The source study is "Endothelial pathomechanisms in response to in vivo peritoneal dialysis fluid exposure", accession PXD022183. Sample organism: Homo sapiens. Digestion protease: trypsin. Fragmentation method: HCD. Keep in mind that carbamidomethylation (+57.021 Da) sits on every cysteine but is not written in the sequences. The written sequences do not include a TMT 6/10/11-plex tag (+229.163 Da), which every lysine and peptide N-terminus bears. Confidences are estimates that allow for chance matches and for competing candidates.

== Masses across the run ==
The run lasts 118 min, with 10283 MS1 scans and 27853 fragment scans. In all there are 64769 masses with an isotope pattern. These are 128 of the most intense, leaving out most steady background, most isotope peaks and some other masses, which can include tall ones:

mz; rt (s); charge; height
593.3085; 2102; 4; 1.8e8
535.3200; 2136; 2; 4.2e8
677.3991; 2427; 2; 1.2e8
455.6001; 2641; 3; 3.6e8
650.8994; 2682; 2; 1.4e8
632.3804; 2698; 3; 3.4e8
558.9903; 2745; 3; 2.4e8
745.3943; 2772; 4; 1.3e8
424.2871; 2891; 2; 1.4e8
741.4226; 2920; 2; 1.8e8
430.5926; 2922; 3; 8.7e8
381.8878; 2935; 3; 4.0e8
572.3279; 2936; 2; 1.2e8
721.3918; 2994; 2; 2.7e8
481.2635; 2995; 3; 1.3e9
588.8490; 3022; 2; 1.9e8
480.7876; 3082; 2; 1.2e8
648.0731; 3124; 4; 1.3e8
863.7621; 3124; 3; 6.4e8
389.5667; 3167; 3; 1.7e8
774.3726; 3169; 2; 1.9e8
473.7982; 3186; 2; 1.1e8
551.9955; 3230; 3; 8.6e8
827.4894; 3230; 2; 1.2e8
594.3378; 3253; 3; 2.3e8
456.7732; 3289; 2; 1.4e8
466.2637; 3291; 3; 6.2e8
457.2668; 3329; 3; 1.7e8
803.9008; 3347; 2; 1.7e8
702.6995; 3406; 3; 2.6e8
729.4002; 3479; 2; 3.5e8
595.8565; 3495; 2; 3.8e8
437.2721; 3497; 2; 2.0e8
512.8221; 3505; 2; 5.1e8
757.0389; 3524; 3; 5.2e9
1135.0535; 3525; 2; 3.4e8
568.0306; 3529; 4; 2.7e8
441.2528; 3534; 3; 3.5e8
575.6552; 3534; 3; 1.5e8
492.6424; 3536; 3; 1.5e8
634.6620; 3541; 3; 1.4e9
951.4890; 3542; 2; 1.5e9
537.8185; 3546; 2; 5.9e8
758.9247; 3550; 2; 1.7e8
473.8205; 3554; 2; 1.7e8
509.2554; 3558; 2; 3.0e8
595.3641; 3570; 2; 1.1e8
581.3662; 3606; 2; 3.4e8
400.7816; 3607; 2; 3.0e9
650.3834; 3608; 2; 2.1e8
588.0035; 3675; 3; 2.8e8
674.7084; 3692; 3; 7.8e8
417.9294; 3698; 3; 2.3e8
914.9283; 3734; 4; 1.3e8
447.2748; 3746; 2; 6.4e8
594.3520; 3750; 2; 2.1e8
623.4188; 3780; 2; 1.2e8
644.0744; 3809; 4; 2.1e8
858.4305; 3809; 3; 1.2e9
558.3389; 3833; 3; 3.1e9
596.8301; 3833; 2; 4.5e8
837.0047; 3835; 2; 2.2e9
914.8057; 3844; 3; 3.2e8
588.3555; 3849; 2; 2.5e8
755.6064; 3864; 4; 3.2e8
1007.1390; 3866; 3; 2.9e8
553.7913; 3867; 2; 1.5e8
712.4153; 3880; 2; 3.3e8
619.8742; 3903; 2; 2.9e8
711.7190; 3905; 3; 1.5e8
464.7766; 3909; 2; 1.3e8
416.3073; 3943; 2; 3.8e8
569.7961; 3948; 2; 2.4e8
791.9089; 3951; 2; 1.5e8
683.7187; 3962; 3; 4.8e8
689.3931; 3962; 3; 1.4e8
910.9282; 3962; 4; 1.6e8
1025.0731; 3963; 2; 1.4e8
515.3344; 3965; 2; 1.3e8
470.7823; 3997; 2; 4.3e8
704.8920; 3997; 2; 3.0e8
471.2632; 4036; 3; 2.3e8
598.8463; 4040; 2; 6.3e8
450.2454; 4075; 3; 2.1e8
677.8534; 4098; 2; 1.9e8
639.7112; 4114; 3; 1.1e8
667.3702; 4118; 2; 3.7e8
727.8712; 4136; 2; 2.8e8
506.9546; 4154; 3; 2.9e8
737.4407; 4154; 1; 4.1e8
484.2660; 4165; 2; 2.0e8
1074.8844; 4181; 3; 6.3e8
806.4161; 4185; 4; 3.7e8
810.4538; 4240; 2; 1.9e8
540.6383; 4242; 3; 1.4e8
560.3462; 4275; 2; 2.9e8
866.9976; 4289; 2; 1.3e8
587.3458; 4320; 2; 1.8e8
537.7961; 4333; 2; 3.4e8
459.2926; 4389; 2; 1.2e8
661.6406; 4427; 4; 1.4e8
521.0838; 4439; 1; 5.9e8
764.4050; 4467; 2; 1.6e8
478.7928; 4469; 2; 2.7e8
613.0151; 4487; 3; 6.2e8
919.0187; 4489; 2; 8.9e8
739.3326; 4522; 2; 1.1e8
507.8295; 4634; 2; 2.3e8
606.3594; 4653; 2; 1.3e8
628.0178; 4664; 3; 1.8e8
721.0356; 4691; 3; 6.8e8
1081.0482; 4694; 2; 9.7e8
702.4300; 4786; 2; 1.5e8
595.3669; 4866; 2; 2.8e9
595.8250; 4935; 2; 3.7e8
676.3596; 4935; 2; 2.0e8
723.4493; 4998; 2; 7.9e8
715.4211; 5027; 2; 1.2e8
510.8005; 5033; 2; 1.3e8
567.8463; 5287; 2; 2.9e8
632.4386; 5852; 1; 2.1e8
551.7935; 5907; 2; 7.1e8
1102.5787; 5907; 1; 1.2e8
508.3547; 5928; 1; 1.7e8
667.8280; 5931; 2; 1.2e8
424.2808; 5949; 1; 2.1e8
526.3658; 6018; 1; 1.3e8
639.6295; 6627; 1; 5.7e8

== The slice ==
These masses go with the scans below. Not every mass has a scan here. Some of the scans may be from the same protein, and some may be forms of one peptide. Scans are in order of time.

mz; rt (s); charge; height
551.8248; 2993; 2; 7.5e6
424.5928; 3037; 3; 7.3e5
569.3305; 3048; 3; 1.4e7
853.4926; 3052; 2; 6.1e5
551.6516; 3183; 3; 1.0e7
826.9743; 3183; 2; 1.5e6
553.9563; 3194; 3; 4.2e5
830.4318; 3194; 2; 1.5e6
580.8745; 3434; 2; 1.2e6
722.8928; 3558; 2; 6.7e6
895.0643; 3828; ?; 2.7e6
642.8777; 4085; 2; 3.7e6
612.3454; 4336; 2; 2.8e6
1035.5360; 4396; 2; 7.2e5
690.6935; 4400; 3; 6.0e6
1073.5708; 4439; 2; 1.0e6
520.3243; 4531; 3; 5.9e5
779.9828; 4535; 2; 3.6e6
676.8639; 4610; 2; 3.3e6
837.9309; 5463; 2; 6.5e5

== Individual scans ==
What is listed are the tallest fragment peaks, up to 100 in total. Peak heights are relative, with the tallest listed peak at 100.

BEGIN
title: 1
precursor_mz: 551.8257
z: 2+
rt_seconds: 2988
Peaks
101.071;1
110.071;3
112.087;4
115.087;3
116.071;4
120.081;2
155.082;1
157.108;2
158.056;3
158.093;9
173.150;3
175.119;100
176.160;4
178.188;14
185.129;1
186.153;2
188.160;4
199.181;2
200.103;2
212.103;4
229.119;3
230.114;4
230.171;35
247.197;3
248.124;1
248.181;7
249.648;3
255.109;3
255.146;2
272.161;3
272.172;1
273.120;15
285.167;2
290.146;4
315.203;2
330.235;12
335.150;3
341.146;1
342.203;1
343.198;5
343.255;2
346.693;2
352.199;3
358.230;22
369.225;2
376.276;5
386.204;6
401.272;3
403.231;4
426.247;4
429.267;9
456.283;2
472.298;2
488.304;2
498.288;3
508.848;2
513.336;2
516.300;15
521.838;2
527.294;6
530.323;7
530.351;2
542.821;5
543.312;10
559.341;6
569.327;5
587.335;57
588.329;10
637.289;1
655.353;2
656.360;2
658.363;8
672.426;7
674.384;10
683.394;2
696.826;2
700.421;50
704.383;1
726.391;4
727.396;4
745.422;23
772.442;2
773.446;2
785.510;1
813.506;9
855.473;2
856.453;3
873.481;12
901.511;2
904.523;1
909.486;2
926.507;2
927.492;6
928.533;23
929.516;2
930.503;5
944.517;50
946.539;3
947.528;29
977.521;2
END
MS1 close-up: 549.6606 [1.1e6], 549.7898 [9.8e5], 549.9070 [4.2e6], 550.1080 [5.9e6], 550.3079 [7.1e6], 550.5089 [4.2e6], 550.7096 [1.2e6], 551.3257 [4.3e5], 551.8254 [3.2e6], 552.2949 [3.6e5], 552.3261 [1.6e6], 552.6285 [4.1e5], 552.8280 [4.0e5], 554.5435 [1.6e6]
Fragment annotation: y1 +R at 175.119, y2 +D at 290.146, y3 +I at 403.231, y6 +SAL at 674.384, y7 +A at 745.422, b1 +Q at 358.230, b2 +A at 429.267, b3 +S at 516.300, b4 +A at 587.335, b5 +L at 700.421, b6 +I at 813.506, b7 +D at 928.533, y1-H2O at 157.108, y1-NH3 at 158.093, y2-NH3 at 273.120, y3-NH3 at 386.204, b3-H2O at 498.288, b4-H2O at 569.327, b5-NH3 at 683.394, a1 at 330.235, a2 at 401.272, a3 at 488.304, a4 at 559.341, a5 at 672.426, a6 at 785.510, prec-H2O^2 at 542.821, prec-NH3^2 at 543.312, int(AL) at 185.129, int(ASA-H2O) at 212.103, int(ID) at 229.119, int(ASA) at 230.114, int(SAL) at 272.161, int(LID) at 342.203, int(ASAL) at 343.198, Imm-Q at 101.071, Imm-R-NH3 at 112.087, whole tag at 230.171
Best candidate: QASALIDR
Probability correct: 0.99
Source protein: Band 4.1-like protein 1 (EPB41L1, Q9H4G0) (or a close relative)

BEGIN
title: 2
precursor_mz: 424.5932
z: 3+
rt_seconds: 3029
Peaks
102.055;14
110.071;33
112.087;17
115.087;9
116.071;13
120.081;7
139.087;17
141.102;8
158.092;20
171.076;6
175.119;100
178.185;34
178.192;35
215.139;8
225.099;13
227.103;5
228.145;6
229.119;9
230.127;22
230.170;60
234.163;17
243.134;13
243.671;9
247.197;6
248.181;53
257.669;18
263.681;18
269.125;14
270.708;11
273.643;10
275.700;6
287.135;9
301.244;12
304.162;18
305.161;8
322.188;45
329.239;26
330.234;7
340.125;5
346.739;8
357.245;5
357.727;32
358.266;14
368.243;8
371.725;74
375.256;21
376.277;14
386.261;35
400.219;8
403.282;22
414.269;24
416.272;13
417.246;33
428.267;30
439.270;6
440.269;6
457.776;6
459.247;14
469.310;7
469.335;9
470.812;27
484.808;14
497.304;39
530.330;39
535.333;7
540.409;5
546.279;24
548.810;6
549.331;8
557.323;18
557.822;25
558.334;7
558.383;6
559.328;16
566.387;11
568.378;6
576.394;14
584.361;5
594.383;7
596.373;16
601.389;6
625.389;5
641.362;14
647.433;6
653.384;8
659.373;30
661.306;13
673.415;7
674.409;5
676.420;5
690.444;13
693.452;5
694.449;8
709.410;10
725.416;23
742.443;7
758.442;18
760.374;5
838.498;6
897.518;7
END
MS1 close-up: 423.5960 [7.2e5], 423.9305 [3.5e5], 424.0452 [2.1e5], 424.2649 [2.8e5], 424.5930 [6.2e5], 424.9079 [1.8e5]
Fragment annotation: y1 +R at 175.119, y2 +E at 304.162, y3 +L at 417.246, y4 +L at 530.330, y5 +E at 659.373, y6 +V at 758.442, y7^2 +R at 457.776, b2^2 +QR at 257.669, b4 +VE at 742.443, b4^2 at 371.725, b5^2 +L at 428.267, b6^2 +L at 484.808, b7^2 +E at 549.331, y1-NH3 at 158.092, y2-NH3 at 287.135, y3-NH3 at 400.219, y5-H2O at 641.362, y7-NH3 at 897.518, b2-NH3 at 497.304, b3-NH3 at 596.373, b4-NH3 at 725.416, b5-NH3 at 838.498, a1 at 330.234, Imm-E at 102.055, Imm-R-NH3 at 112.087, whole tag at 230.170
Best candidate: QRVELLER
Probability correct: 0.99
Source protein: Nucleoprotein TPR (TPR, P12270)

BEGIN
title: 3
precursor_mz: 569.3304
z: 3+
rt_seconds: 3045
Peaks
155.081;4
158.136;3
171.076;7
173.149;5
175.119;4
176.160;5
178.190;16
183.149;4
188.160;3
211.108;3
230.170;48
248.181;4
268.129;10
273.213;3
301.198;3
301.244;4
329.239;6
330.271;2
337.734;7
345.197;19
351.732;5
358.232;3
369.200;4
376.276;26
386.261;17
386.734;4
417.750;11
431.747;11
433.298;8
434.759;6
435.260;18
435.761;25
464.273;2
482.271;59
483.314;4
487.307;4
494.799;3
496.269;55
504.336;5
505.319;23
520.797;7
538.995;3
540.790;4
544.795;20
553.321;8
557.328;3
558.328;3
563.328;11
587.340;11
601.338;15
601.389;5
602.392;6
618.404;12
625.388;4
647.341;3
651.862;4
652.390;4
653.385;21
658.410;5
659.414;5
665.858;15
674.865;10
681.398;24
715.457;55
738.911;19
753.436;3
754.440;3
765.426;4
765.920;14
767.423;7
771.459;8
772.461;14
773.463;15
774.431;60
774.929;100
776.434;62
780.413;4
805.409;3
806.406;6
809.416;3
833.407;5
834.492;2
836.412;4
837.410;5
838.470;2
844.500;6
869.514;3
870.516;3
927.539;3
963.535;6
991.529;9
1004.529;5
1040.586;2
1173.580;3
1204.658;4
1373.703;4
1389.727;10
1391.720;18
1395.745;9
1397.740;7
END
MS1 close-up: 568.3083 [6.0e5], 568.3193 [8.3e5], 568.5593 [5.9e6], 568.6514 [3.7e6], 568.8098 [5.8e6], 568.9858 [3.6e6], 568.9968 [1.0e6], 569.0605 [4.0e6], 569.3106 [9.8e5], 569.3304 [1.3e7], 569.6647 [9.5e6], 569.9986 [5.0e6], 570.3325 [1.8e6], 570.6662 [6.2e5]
Fragment annotation: y1 +K at 376.276, y2 +E at 505.319, y3 +L at 618.404, y4 +P at 715.457, y4^2 at 358.232, y5 +E at 844.500, y6 +C at 1004.529, y7^2 +K at 681.398, b1 +D at 345.197, b2^2 +K at 351.732, b3^2 +C at 431.747, b4 +E at 991.529, b4^2 at 496.269, b5^2 +P at 544.795, b6^2 +L at 601.338, b7^2 +E at 665.858, y2-H2O at 487.307, a3 at 834.492, a4 at 963.535, prec-H2O^3 at 563.328, int(KCE) at 647.341, whole tag at 230.170
Best candidate: DKCEPLEK
Probability correct: 0.99
Source protein: Alpha-1-acid glycoprotein 1 (ORM1, P02763) (or a close relative)

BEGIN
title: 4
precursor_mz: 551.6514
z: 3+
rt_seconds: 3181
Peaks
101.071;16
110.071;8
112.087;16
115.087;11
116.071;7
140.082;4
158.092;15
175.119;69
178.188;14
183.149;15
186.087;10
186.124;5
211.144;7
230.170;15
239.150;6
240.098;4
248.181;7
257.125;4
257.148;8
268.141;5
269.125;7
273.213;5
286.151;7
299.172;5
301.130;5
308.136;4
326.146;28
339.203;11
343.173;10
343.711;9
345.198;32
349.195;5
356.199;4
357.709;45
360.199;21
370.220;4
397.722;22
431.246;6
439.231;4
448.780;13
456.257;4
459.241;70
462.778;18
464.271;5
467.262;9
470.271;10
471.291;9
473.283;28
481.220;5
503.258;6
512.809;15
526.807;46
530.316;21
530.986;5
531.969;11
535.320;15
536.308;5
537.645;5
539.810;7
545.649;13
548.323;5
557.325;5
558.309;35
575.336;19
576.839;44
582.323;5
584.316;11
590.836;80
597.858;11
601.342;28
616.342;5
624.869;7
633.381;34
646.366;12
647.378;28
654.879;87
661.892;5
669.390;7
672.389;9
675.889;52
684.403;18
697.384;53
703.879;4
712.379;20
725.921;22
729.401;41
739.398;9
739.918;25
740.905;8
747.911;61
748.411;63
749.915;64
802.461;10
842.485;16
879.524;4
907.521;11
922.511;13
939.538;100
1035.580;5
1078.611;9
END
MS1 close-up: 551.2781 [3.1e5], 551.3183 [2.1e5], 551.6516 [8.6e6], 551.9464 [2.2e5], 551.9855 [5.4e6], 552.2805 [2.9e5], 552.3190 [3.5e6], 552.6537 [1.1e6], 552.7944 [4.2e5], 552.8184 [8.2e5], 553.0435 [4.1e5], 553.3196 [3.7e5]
Fragment annotation: y1 +R at 175.119, y3 +GQ at 360.199, y4 +L at 473.283, y5 +Q at 601.342, y6 +Q at 729.401, y7 +L at 842.485, y8 +P at 939.538, y8^2 at 470.271, y9^2 +R at 548.323, y10^2 +V at 597.858, y11^2 +N at 654.879, b1 +D at 345.198, b2 +N at 459.241, b3 +V at 558.309, b4^2 +R at 357.709, b6^2 +PL at 462.778, b7^2 +Q at 526.807, b8^2 +Q at 590.836, b9^2 +L at 647.378, b10^2 +G at 675.889, b11^2 +Q at 739.918, y1-NH3 at 158.092, y2-NH3 at 286.151, y3-NH3 at 343.173, y4-NH3 at 456.257, y5-NH3 at 584.316, y6-NH3 at 712.379, y8-NH3 at 922.511, y9-NH3 at 1078.611, y9-NH3^2 at 539.810, y11-NH3^2 at 646.366, b4-NH3 at 697.384, b4-NH3^2 at 349.195, b5-NH3^2 at 397.722, b6-NH3 at 907.521, b7-NH3 at 1035.580, b8-NH3^2 at 582.323, a2 at 431.246, a3 at 530.316, prec-H2O^3 at 545.649, int(PL-CO) at 183.149, int(GQ) at 186.087, int(PL) at 211.144, int(QQ) at 257.125, int(QLG) at 299.172, int(PLQ) at 339.203, int(NVR) at 370.220, int(PLQQ) at 467.262, Imm-Q at 101.071, Imm-R-NH3 at 112.087, whole tag at 230.170
Best candidate: DNVRPLQQLGQR
Probability correct: 0.99
Source protein: Carbonic anhydrase 4 (CA4, P22748)

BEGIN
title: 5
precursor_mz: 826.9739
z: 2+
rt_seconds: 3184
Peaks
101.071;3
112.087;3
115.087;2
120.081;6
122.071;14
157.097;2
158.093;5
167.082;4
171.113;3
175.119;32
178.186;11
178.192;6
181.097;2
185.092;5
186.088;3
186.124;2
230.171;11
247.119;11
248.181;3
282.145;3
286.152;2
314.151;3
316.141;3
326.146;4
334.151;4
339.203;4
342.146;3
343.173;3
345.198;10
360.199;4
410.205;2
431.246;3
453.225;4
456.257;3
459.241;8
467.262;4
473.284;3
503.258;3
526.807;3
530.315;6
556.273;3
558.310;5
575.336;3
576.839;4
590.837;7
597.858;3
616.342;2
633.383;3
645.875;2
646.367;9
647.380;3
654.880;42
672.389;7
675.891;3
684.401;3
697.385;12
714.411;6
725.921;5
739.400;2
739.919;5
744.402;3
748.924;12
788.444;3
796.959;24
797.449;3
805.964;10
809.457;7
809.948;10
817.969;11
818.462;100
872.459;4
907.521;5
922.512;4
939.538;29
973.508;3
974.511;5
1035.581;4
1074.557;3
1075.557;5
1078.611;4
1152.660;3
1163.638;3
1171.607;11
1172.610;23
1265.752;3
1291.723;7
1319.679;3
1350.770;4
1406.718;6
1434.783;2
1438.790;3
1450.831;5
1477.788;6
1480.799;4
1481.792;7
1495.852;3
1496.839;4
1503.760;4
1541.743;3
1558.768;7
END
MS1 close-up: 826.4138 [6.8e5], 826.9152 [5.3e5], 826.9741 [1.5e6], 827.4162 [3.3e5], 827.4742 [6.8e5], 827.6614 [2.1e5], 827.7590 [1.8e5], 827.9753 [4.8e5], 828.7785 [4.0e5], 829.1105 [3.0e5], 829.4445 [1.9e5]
Same neutral mass as scan 4, in a different charge state and at about the same time. Shared peaks include that scan's b10^2, b11^2, y1, y3, y4, y8, y10^2 and y11^2.
Fragment annotation: y1 +R at 175.119, y3 +GQ at 360.199, y4 +L at 473.284, y8 at 939.538, y10^2 +VR at 597.858, y11^2 +N at 654.880, b1 +D at 345.198, b2 +N at 459.241, b3 +V at 558.310, b4 +R at 714.411, b7^2 +PLQ at 526.807, b8^2 +Q at 590.837, b9^2 +L at 647.380, b10 +G at 1350.770, b10^2 at 675.891, b11^2 +Q at 739.919, y1-NH3 at 158.093, y2-NH3 at 286.152, y3-NH3 at 343.173, y4-NH3 at 456.257, y8-NH3 at 922.512, y9-NH3 at 1078.611, y11-NH3 at 1291.723, y11-NH3^2 at 646.367, b4-NH3 at 697.385, b6-NH3 at 907.521, b7-NH3 at 1035.581, b8-NH3 at 1163.638, a2 at 431.246, a3 at 530.315, prec-H2O^2 at 817.969, prec-NH3^2 at 818.462, int(LG) at 171.113, int(GQ) at 186.088, int(PLQ) at 339.203, int(PLQQ) at 467.262, Imm-Q at 101.071, Imm-R-NH3 at 112.087, whole tag at 230.171
Best candidate: DNVRPLQQLGQR
Probability correct: 0.99
Source protein: Carbonic anhydrase 4 (CA4, P22748)

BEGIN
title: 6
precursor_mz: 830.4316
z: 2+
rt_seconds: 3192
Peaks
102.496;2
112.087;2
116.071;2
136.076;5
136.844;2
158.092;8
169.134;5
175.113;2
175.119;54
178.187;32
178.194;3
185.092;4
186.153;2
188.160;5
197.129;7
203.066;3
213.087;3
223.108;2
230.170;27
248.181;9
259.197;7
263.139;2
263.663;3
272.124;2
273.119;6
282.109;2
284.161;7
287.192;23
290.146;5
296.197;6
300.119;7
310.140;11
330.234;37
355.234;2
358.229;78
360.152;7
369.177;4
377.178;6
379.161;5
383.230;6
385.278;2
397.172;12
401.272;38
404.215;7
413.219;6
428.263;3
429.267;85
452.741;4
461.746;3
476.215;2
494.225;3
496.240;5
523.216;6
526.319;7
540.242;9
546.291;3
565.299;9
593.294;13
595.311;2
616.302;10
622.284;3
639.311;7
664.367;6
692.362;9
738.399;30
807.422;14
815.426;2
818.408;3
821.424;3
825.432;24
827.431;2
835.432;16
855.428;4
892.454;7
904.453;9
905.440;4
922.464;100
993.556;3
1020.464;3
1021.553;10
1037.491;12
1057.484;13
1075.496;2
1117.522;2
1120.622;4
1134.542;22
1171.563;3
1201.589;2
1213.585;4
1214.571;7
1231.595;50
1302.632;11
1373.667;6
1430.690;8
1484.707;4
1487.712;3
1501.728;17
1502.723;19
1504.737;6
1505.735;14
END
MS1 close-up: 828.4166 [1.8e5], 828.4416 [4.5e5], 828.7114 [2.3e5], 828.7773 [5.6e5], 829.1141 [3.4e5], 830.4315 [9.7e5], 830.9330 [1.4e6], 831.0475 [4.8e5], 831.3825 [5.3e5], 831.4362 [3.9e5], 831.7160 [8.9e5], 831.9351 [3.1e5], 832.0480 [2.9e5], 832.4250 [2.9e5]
Fragment annotation: y1 +R at 175.119, y2 +D at 290.146, y3 +S at 377.178, y4 +Y at 540.242, y5 +V at 639.311, y7 +PV at 835.432, y8 +S at 922.464, y9 +D at 1037.491, y10 +P at 1134.542, y11 +P at 1231.595, y11^2 at 616.302, y12 +A at 1302.632, y13 +A at 1373.667, b1 +G at 287.192, b2 +A at 358.229, b3 +A at 429.267, b4 +P at 526.319, b6 +PD at 738.399, b7 +S at 825.432, b9 +PV at 1021.553, b10 +V at 1120.622, y1-NH3 at 158.092, y2-NH3 at 273.119, y3-NH3 at 360.152, y4-NH3 at 523.216, y5-NH3 at 622.284, y7-NH3 at 818.408, y8-H2O at 904.453, y8-NH3 at 905.440, y9-NH3 at 1020.464, y10-NH3 at 1117.522, y11-H2O at 1213.585, y11-NH3 at 1214.571, b7-H2O at 807.422, a1 at 259.197, a2 at 330.234, a3 at 401.272, a9 at 993.556, prec-H2O^2 at 821.424, int(PV-CO) at 169.134, int(SP) at 185.092, int(PV) at 197.129, int(DS) at 203.066, int(PD) at 213.087, int(VY) at 263.139, int(PDS-H2O) at 282.109, int(SPV) at 284.161, int(PVV) at 296.197, int(PDS) at 300.119, int(PPD) at 310.140, int(SPVV) at 383.230, int(PPDS) at 397.172, int(PPDSP) at 494.225, int(PDSPV) at 496.240, int(PVVYS) at 546.291, int(PPDSPV) at 593.294, int(PDSPVV) at 595.311, Imm-R-NH3 at 112.087, Imm-Y at 136.076, whole tag at 230.170
Best candidate: GAAPPDSPVVYSDR
Probability correct: 0.99
Source protein: LIM and cysteine-rich domains protein 1 (LMCD1, Q9NZU5)

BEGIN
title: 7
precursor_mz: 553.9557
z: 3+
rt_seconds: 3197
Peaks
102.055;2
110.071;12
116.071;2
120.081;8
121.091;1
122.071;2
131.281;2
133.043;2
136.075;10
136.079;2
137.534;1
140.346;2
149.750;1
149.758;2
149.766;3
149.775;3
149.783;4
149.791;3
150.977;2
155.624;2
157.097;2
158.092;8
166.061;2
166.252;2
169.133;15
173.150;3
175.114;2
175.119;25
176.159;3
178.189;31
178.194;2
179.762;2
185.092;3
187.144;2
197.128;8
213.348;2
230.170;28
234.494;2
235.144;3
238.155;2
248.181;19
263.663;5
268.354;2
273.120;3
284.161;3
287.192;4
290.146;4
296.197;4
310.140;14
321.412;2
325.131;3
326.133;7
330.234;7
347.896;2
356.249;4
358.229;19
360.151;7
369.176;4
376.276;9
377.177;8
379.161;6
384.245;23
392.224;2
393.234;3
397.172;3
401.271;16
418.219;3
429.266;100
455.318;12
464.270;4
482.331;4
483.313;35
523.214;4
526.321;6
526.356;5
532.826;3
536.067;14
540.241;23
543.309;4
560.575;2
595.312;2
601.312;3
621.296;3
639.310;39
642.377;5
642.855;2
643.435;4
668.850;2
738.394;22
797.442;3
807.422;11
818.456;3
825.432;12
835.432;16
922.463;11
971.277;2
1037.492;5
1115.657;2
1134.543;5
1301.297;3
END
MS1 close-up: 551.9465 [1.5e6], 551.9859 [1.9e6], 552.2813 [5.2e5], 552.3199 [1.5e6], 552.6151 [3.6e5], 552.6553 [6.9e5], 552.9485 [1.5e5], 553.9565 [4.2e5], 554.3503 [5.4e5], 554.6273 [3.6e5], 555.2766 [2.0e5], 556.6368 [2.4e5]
Same neutral mass as scan 6, in a different charge state and at about the same time. Shared peaks include that scan's y2, y3, y4, y5, y7, y8, y9 and y10.
Fragment annotation: y1 +R at 175.119, y2 +D at 290.146, y3 +S at 377.177, y4 +Y at 540.241, y5 +V at 639.310, y7 +PV at 835.432, y7^2 at 418.219, y8 +S at 922.463, y9 +D at 1037.492, y10 +P at 1134.543, b1 +G at 287.192, b2 +A at 358.229, b3 +A at 429.266, b4 +P at 526.321, b6 +PD at 738.394, b7 +S at 825.432, y1-NH3 at 158.092, y2-NH3 at 273.120, y3-NH3 at 360.151, y4-NH3 at 523.214, y5-H2O at 621.296, b7-H2O at 807.422, a2 at 330.234, a3 at 401.271, int(SP-CO) at 157.097, int(PV-CO) at 169.133, int(SP) at 185.092, int(PV) at 197.128, int(SPV) at 284.161, int(PVV) at 296.197, int(PPD) at 310.140, int(PPDS) at 397.172, int(PDSPVV) at 595.312, Imm-Y at 136.075, whole tag at 230.170
Best candidate: GAAPPDSPVVYSDR
Probability correct: 0.99
Source protein: LIM and cysteine-rich domains protein 1 (LMCD1, Q9NZU5)

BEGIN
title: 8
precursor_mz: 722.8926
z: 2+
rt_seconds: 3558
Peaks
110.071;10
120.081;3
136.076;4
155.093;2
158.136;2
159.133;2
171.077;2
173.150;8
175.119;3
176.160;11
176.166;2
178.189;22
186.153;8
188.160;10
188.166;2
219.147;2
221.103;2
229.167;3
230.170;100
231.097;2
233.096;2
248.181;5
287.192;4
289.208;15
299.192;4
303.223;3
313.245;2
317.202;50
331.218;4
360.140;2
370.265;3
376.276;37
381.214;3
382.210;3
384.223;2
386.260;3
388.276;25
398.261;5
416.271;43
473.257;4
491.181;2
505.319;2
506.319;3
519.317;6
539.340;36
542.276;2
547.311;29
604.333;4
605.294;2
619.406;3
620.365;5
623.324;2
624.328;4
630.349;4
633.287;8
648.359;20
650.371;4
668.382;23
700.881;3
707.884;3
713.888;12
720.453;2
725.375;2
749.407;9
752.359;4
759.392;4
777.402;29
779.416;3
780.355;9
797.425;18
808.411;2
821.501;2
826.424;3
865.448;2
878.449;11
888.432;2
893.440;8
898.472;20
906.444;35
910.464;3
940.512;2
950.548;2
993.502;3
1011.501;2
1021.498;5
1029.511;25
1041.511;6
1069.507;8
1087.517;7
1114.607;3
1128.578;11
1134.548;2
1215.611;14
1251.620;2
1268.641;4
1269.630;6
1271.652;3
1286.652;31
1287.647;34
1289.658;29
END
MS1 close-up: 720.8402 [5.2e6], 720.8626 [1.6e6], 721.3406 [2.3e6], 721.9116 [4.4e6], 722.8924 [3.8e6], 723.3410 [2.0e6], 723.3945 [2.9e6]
Fragment annotation: y1 +K at 376.276, y2 +Y at 539.340, y3 +E at 668.382, y4 +E at 797.425, y5 +T at 898.472, y6 +M at 1029.511, y7 +V at 1128.578, b1 +S at 317.202, b2 +V at 416.271, b3 +M at 547.311, b4 +T at 648.359, b5 +E at 777.402, b6 +E at 906.444, b7 +Y at 1069.507, y3-H2O at 650.371, y4-H2O at 779.416, y6-H2O at 1011.501, b2-H2O at 398.261, b4-H2O at 630.349, b5-H2O at 759.392, b6-H2O at 888.432, a1 at 289.208, a2 at 388.276, a3 at 519.317, a4 at 620.365, a5 at 749.407, a6 at 878.449, a7 at 1041.511, prec-H2O^2 at 713.888, int(TE) at 231.097, int(MT) at 233.096, int(TEE) at 360.140, int(MTEE) at 491.181, Imm-Y at 136.076, whole tag at 230.170
Best candidate: SVMTEEYK
Probability correct: 0.99
Source protein: Far upstream element-binding protein 1 (FUBP1, Q96AE4)

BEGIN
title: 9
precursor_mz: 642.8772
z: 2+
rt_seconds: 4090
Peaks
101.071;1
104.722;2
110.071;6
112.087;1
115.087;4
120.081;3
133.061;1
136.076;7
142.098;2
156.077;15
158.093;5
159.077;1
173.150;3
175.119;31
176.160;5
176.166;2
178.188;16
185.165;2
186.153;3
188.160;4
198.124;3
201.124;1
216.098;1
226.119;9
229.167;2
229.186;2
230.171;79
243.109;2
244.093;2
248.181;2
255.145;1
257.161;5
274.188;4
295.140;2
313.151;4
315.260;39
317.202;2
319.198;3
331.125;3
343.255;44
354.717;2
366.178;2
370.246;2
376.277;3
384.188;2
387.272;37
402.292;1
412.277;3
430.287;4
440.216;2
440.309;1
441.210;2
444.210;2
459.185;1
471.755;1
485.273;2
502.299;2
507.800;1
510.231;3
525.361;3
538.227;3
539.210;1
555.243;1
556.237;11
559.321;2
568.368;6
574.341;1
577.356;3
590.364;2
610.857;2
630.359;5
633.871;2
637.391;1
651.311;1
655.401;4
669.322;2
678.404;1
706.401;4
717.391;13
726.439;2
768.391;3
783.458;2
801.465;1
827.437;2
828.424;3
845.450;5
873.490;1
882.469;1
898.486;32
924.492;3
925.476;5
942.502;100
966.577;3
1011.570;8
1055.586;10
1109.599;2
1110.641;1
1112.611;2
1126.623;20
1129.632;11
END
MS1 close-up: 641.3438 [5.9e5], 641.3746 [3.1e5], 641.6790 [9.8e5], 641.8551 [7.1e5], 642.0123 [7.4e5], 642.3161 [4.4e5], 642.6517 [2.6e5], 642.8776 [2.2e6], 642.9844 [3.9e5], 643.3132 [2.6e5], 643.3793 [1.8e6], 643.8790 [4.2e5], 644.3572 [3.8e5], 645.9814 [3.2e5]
Fragment annotation: y1 +R at 175.119, y2 +V at 274.188, y3 +L at 387.272, y4 +D at 502.299, y5 +G at 559.321, y6 +A at 630.359, y7 +S at 717.391, y8 +Q at 845.450, y9 +P at 942.502, y9^2 at 471.755, b1 +L at 343.255, b2 +P at 440.309, b3 +Q at 568.368, b4 +S at 655.401, b5 +A at 726.439, b6 +G at 783.458, b7 +D at 898.486, b8 +L at 1011.570, b9 +V at 1110.641, y1-NH3 at 158.093, y2-NH3 at 257.161, y3-NH3 at 370.246, y4-NH3 at 485.273, y8-H2O at 827.437, y8-NH3 at 828.424, y9-H2O at 924.492, y9-NH3 at 925.476, b4-H2O at 637.391, a1 at 315.260, prec-H2O^2 at 633.871, int(SA) at 159.077, int(PQ-CO) at 198.124, int(QS) at 216.098, int(PQ) at 226.119, int(AGD) at 244.093, int(PQS-H2O) at 295.140, int(PQS) at 313.151, int(SAGD) at 331.125, int(PQSA) at 384.188, int(PQSAG) at 441.210, int(PQSAGD) at 556.237, Imm-Q at 101.071, Imm-R-NH3 at 112.087, whole tag at 230.171
Best candidate: LPQSAGDLVR
Probability correct: 0.99
Source protein: Protein N-terminal asparagine amidohydrolase (NTAN1, Q96AB6)

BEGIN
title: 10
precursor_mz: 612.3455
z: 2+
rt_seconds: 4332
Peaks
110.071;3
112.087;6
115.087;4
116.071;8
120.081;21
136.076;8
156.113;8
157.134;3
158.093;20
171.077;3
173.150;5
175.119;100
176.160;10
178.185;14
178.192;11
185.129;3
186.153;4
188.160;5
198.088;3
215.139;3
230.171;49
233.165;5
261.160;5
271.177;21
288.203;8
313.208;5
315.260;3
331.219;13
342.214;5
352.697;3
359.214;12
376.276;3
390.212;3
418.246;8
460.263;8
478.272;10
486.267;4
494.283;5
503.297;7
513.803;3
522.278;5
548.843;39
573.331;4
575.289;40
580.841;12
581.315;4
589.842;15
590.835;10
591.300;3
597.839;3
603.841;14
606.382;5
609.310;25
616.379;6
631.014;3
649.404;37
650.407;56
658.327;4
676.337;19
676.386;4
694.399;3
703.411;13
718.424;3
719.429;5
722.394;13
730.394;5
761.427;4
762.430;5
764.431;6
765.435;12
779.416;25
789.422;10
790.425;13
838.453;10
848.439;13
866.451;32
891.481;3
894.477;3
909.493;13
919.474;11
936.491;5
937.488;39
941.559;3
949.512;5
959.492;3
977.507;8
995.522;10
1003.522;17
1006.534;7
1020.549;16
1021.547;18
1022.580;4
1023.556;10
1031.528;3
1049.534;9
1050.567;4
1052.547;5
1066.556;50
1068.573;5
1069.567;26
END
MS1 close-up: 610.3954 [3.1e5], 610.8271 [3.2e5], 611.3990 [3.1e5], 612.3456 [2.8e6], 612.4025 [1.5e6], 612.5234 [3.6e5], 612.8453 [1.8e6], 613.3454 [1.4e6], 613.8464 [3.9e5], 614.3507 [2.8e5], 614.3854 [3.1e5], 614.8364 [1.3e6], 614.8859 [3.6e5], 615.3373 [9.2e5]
Fragment annotation: y1 +R at 175.119, y2 +L at 288.203, y5 +TIF at 649.404, y6 +D at 764.431, b1 +T at 331.219, b2 +E at 460.263, b3 +D at 575.289, b4 +T at 676.337, b5 +I at 789.422, b6 +F at 936.491, y1-NH3 at 158.093, y2-NH3 at 271.177, y3-NH3 at 418.246, b4-H2O at 658.327, a5 at 761.427, Imm-R-NH3 at 112.087, Imm-F at 120.081, whole tag at 230.171
Best candidate: TEDTIFLR
Probability correct: 0.99
Source protein: Alpha-1-acid glycoprotein 1 (ORM1, P02763) (or a close relative)

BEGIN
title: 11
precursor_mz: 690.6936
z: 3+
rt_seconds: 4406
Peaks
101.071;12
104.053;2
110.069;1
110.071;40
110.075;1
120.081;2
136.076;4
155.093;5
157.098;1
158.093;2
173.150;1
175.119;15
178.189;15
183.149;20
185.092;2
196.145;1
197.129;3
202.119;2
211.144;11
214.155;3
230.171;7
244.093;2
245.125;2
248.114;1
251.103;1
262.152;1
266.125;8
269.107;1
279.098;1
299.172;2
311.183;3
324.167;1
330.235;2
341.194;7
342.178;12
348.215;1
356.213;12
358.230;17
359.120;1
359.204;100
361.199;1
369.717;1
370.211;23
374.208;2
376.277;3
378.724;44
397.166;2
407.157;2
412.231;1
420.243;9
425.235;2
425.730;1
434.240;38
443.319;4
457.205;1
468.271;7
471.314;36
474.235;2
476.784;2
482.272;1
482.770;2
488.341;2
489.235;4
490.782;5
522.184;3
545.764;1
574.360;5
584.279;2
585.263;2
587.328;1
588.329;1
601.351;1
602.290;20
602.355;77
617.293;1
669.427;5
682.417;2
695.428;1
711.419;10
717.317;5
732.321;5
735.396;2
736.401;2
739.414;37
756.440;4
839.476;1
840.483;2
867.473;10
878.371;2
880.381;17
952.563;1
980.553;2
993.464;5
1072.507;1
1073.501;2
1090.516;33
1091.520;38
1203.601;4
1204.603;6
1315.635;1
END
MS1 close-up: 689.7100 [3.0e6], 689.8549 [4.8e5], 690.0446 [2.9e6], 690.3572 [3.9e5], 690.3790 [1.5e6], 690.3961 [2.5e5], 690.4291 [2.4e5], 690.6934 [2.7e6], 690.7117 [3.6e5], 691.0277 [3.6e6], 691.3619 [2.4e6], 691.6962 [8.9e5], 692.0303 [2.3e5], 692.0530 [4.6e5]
Fragment annotation: y1 +R at 175.119, y2 +S at 262.152, y3 +P at 359.204, y4 +D at 474.235, y5 +Q at 602.290, y6 +D at 717.317, y7 +Y at 880.381, y8 +I at 993.464, y9 +P at 1090.516, y9^2 at 545.764, y10 +L at 1203.601, b1 +Q at 358.230, b2 +L at 471.314, b3 +M at 602.355, b4 +H at 739.414, b4^2 at 370.211, b5 +Q at 867.473, b5^2 at 434.240, b6 +L at 980.553, b6^2 at 490.782, y1-NH3 at 158.093, y2-NH3 at 245.125, y3-H2O at 341.194, y3-NH3 at 342.178, y4-NH3 at 457.205, y5-H2O at 584.279, y5-NH3 at 585.263, y9-H2O at 1072.507, y9-NH3 at 1073.501, b5-H2O^2 at 425.235, b5-NH3^2 at 425.730, b6-NH3^2 at 482.272, a1 at 330.235, a2 at 443.319, a3 at 574.360, a4 at 711.419, a5 at 839.476, a6 at 952.563, int(PS-CO) at 157.098, int(LP-CO) at 183.149, int(PS) at 185.092, int(LP) at 211.144, int(DQ) at 244.093, int(YD-CO) at 251.103, int(HQ) at 266.125, int(MH) at 269.107, int(YD) at 279.098, int(DQD) at 359.120, int(PIY) at 374.208, int(MHQ) at 397.166, int(YDQ) at 407.157, int(PIYD) at 489.235, int(YDQD) at 522.184, int(PIYDQ) at 617.293, int(PIYDQD) at 732.321, Imm-Q at 101.071, Imm-M at 104.053, Imm-H at 110.071, Imm-Y at 136.076, whole tag at 230.171, b6-NH3^2 iso1 at 482.770, y9 iso1 at 1091.520, y10 iso1 at 1204.603
Best candidate: QLMHQLPIYDQDPSR
Probability correct: 0.99
Source protein: LIM and cysteine-rich domains protein 1 (LMCD1, Q9NZU5)

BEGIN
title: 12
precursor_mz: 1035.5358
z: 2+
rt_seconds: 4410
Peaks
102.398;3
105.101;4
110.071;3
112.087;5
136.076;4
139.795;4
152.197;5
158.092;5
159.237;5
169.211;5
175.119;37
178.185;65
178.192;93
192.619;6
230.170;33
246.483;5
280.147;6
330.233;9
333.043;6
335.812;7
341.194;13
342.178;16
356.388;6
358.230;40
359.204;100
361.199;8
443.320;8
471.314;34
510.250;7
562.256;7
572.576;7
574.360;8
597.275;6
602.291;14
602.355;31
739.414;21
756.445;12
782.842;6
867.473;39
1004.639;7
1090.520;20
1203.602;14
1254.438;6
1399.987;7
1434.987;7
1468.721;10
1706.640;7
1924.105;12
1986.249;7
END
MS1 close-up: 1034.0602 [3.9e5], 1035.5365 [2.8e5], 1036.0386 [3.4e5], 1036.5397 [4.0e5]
Same neutral mass as scan 11, in a different charge state and at about the same time. The peaks in common include scan 11's b3, b4, b5, y1, y3, y5, y9 and y10.
Fragment annotation: y1 +R at 175.119, y3 +PS at 359.204, y5 +QD at 602.291, y9 at 1090.520, y10 +L at 1203.602, y12 +HQ at 1468.721, b1 +Q at 358.230, b2 +L at 471.314, b3 +M at 602.355, b4 +H at 739.414, b5 +Q at 867.473, y1-NH3 at 158.092, y3-H2O at 341.194, y3-NH3 at 342.178, a1 at 330.233, a2 at 443.320, a3 at 574.360, int(LMHQ) at 510.250, Imm-H at 110.071, Imm-R-NH3 at 112.087, Imm-Y at 136.076, whole tag at 230.170
Best candidate: QLMHQLPIYDQDPSR
Probability correct: 0.99
Source protein: LIM and cysteine-rich domains protein 1 (LMCD1, Q9NZU5)

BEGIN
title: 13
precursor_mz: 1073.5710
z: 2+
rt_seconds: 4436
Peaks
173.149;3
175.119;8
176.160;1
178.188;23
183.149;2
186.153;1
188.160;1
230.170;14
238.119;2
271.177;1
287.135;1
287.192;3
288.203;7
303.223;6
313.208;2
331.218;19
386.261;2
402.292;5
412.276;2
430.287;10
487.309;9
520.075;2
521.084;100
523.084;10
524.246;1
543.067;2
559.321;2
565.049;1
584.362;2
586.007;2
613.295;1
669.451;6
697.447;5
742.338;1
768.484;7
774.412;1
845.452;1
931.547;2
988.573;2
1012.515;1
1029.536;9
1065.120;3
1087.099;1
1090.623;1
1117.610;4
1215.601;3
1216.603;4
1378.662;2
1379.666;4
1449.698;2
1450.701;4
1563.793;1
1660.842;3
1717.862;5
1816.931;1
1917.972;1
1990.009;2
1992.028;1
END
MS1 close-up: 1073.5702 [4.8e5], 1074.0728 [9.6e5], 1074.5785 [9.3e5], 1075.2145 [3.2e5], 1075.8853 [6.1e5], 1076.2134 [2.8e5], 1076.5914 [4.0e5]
Fragment annotation: y1 +R at 175.119, y2 +L at 288.203, y5 +AAE at 559.321, y7 +SQ at 774.412, y8 +A at 845.452, y10 +PS at 1029.536, y12 +GE at 1215.601, y13 +Y at 1378.662, y14 +A at 1449.698, b1 +T at 331.218, b2 +V at 430.287, b3 +G at 487.309, b4 +P at 584.362, b5 +I at 697.447, b6 +A at 768.484, b7 +Y at 931.547, b8 +G at 988.573, b9 +E at 1117.610, y2-NH3 at 271.177, y10-NH3 at 1012.515, b2-H2O at 412.276, a1 at 303.223, a2 at 402.292, a5 at 669.451, int(ASQ) at 287.135, whole tag at 230.170, y12 iso1 at 1216.603, y14 iso1 at 1450.701
Best candidate: TVGPIAYGEPSASQAAELR
Probability correct: 0.99
Source protein: ADP-ribose glycohydrolase MACROD1 (MACROD1, Q9BQ69)

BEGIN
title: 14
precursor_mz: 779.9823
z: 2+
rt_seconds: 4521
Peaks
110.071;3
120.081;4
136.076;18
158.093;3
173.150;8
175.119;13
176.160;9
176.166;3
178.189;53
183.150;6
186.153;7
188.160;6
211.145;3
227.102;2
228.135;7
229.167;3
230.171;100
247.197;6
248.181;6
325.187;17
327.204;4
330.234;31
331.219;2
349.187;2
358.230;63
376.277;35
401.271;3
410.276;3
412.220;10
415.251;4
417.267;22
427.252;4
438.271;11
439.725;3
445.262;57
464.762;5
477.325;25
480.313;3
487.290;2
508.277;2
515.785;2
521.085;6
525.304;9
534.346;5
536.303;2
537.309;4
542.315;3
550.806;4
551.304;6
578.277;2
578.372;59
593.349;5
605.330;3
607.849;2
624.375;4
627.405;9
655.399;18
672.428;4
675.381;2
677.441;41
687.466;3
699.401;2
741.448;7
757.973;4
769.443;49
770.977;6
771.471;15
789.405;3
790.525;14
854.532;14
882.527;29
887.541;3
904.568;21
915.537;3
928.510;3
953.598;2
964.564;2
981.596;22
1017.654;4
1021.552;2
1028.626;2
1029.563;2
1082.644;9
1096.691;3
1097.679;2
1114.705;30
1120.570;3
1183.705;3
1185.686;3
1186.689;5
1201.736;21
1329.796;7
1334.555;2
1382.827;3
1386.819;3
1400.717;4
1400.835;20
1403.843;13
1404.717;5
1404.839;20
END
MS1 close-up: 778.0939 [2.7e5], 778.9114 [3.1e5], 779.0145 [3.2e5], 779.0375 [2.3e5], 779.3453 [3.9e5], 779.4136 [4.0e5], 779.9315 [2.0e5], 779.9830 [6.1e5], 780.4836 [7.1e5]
Fragment annotation: y1 +K at 376.277, y2 +T at 477.325, y3 +T at 578.372, y4 +V at 677.441, y5 +I at 790.525, y6 +N at 904.568, y7 +I at 1017.654, y8 +P at 1114.705, y9 +S at 1201.736, b1 +Q at 358.230, b2 +S at 445.262, b3 +P at 542.315, b4 +I at 655.399, b5 +N at 769.443, b6 +I at 882.527, b7 +V at 981.596, b8 +T at 1082.644, y6-NH3 at 887.541, y8-H2O at 1096.691, y8-NH3 at 1097.679, b2-H2O at 427.252, b7-NH3 at 964.564, a1 at 330.234, a2 at 417.267, a4 at 627.405, a5 at 741.448, a6 at 854.532, a7 at 953.598, prec-H2O^2 at 770.977, prec-NH3^2 at 771.471, int(PI-CO) at 183.150, int(PI) at 211.145, int(IN) at 228.135, int(PIN) at 325.187, int(NIV) at 327.204, int(SPIN) at 412.220, int(PINI) at 438.271, whole tag at 230.171
Best candidate: QSPINIVTTK
Probability correct: 0.99
Source protein: Carbonic anhydrase 4 (CA4, P22748)

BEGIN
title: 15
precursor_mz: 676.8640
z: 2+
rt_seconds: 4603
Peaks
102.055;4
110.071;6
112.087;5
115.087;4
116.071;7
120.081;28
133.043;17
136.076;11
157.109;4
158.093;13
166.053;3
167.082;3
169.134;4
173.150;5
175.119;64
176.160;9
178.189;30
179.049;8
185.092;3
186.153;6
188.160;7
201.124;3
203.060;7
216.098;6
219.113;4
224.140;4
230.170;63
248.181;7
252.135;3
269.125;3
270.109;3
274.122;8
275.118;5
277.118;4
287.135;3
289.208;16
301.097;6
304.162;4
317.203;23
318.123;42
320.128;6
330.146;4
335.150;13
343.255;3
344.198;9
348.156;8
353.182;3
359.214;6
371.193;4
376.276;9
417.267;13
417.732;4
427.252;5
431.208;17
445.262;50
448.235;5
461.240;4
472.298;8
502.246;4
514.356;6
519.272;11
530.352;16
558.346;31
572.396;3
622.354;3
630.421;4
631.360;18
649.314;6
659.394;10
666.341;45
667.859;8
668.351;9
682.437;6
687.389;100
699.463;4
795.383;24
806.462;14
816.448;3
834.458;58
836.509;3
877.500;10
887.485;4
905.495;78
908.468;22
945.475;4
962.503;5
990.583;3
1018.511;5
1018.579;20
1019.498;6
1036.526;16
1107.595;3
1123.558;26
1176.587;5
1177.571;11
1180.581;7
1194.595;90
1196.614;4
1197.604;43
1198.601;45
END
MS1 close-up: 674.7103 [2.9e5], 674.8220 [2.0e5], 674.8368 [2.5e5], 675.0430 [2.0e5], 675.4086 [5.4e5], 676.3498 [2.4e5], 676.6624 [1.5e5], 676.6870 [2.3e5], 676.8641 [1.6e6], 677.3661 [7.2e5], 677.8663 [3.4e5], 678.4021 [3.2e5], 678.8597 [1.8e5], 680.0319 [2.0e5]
Fragment annotation: y1 +R at 175.119, y2 +C at 335.150, y3 +L at 448.235, y4 +A at 519.272, y5 +F at 666.341, y6 +E at 795.383, y7 +I at 908.468, y8 +Q at 1036.526, b1 +S at 317.203, b2 +Q at 445.262, b3 +I at 558.346, b4 +E at 687.389, b5 +F at 834.458, b6 +A at 905.495, b7 +L at 1018.579, y1-H2O at 157.109, y1-NH3 at 158.093, y2-NH3 at 318.123, y3-NH3 at 431.208, y4-NH3 at 502.246, y5-NH3 at 649.314, y8-H2O at 1018.511, y8-NH3 at 1019.498, b2-H2O at 427.252, b5-H2O at 816.448, b6-H2O at 887.485, a1 at 289.208, a2 at 417.267, a3 at 530.352, a4 at 659.394, a5 at 806.462, a6 at 877.500, a7 at 990.583, prec-H2O^2 at 667.859, prec-NH3^2 at 668.351, int(FA) at 219.113, int(LC) at 274.122, int(EF) at 277.118, int(EFA-H2O) at 330.146, int(EFA) at 348.156, int(QIE-H2O) at 353.182, int(QIE) at 371.193, int(IEFA) at 461.240, Imm-E at 102.055, Imm-R-NH3 at 112.087, Imm-F at 120.081, Imm-C(cam) at 133.043, whole tag at 230.170
Best candidate: SQIEFALCR
Probability correct: 0.99
Source protein: Endoplasmic reticulum aminopeptidase 1 (ERAP1, Q9NZ08)

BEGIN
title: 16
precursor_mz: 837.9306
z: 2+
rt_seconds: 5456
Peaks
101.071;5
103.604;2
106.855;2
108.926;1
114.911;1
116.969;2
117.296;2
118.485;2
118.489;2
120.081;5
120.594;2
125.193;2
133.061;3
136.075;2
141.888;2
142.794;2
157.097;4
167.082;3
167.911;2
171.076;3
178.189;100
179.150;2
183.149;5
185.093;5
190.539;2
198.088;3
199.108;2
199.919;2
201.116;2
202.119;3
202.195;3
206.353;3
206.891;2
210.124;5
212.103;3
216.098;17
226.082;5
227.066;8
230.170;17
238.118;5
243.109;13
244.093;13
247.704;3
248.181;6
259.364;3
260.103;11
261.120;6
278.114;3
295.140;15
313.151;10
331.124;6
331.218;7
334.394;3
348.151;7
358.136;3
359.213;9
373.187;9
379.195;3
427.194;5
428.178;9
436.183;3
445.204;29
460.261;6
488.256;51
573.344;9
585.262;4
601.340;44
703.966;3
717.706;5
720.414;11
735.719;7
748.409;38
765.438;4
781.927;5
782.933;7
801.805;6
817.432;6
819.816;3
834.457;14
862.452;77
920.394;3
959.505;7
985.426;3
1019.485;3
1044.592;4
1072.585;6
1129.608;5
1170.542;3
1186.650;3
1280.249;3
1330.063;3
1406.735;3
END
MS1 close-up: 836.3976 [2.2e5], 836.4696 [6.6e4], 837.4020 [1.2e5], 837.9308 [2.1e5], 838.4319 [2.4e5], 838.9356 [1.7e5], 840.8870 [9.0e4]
Fragment annotation: y1 +N at 133.061, y2 +Q at 261.120, y3 +S at 348.151, y4 +P at 445.204, b1 +E at 359.213, b2 +E at 488.256, b3 +I at 601.340, b4 +F at 748.409, b5 +N at 862.452, b6 +P at 959.505, b7 +L at 1072.585, b8 +G at 1129.608, y2-H2O at 243.109, y2-NH3 at 244.093, y3-NH3 at 331.124, y4-H2O at 427.194, y4-NH3 at 428.178, y6-H2O at 585.262, a1 at 331.218, a2 at 460.261, a3 at 573.344, a4 at 720.414, a5 at 834.457, a7 at 1044.592, int(PS-CO) at 157.097, int(PS-H2O) at 167.082, int(PS) at 185.093, int(SQ-H2O) at 198.088, int(TP) at 199.108, int(NP) at 212.103, int(SQ) at 216.098, int(PSQ-H2O) at 295.140, int(PSQ) at 313.151, Imm-Q at 101.071, Imm-F at 120.081, whole tag at 230.170
Best candidate: EEIFNPLGTPSQN
Probability correct: 0.99
Source protein: Interferon-induced GTP-binding protein Mx2 (MX2, P20592)

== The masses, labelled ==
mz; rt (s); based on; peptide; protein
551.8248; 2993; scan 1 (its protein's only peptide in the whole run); QASALIDR; EPB41L1 (or a close relative) (rests on one peptide)
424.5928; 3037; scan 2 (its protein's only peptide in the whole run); QRVELLER; TPR (rests on one peptide)
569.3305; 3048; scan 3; DKCEPLEK; ORM1 (or a close relative)
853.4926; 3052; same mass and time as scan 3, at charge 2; DKCEPLEK; ORM1 (or a close relative)
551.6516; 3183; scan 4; DNVRPLQQLGQR; CA4
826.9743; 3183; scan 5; DNVRPLQQLGQR; CA4
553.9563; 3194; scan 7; GAAPPDSPVVYSDR; LMCD1
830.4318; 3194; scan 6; GAAPPDSPVVYSDR; LMCD1
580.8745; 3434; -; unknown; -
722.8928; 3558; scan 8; SVMTEEYK; FUBP1
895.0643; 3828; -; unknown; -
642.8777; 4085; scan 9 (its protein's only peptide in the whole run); LPQSAGDLVR; NTAN1 (rests on one peptide)
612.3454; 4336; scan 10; TEDTIFLR; ORM1 (or a close relative)
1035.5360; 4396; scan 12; QLMHQLPIYDQDPSR; LMCD1
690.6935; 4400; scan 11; QLMHQLPIYDQDPSR; LMCD1
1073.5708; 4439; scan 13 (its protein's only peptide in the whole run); TVGPIAYGEPSASQAAELR; MACROD1 (rests on one peptide)
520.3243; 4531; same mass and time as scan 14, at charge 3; QSPINIVTTK; CA4
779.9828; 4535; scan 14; QSPINIVTTK; CA4
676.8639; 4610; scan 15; SQIEFALCR; ERAP1
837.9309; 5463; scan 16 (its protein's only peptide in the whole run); EEIFNPLGTPSQN; MX2 (rests on one peptide)

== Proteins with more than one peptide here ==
- Scans 3 and 10: 2 peptides of Alpha-1-acid glycoprotein 1 (ORM1, P02763). These scans cover residues 74-81 and 181-188 of its 201 residues. Each could also come from a close relative.
- Scans 4, 5 and 14: 2 peptides of Carbonic anhydrase 4 (CA4, P22748). These scans cover residues 51-60 and 268-279 of its 312 residues.
- Scans 6, 7, 11 and 12: 2 peptides of LIM and cysteine-rich domains protein 1 (LMCD1, Q9NZU5). These scans cover residues 156-170 and 248-261 of its 365 residues.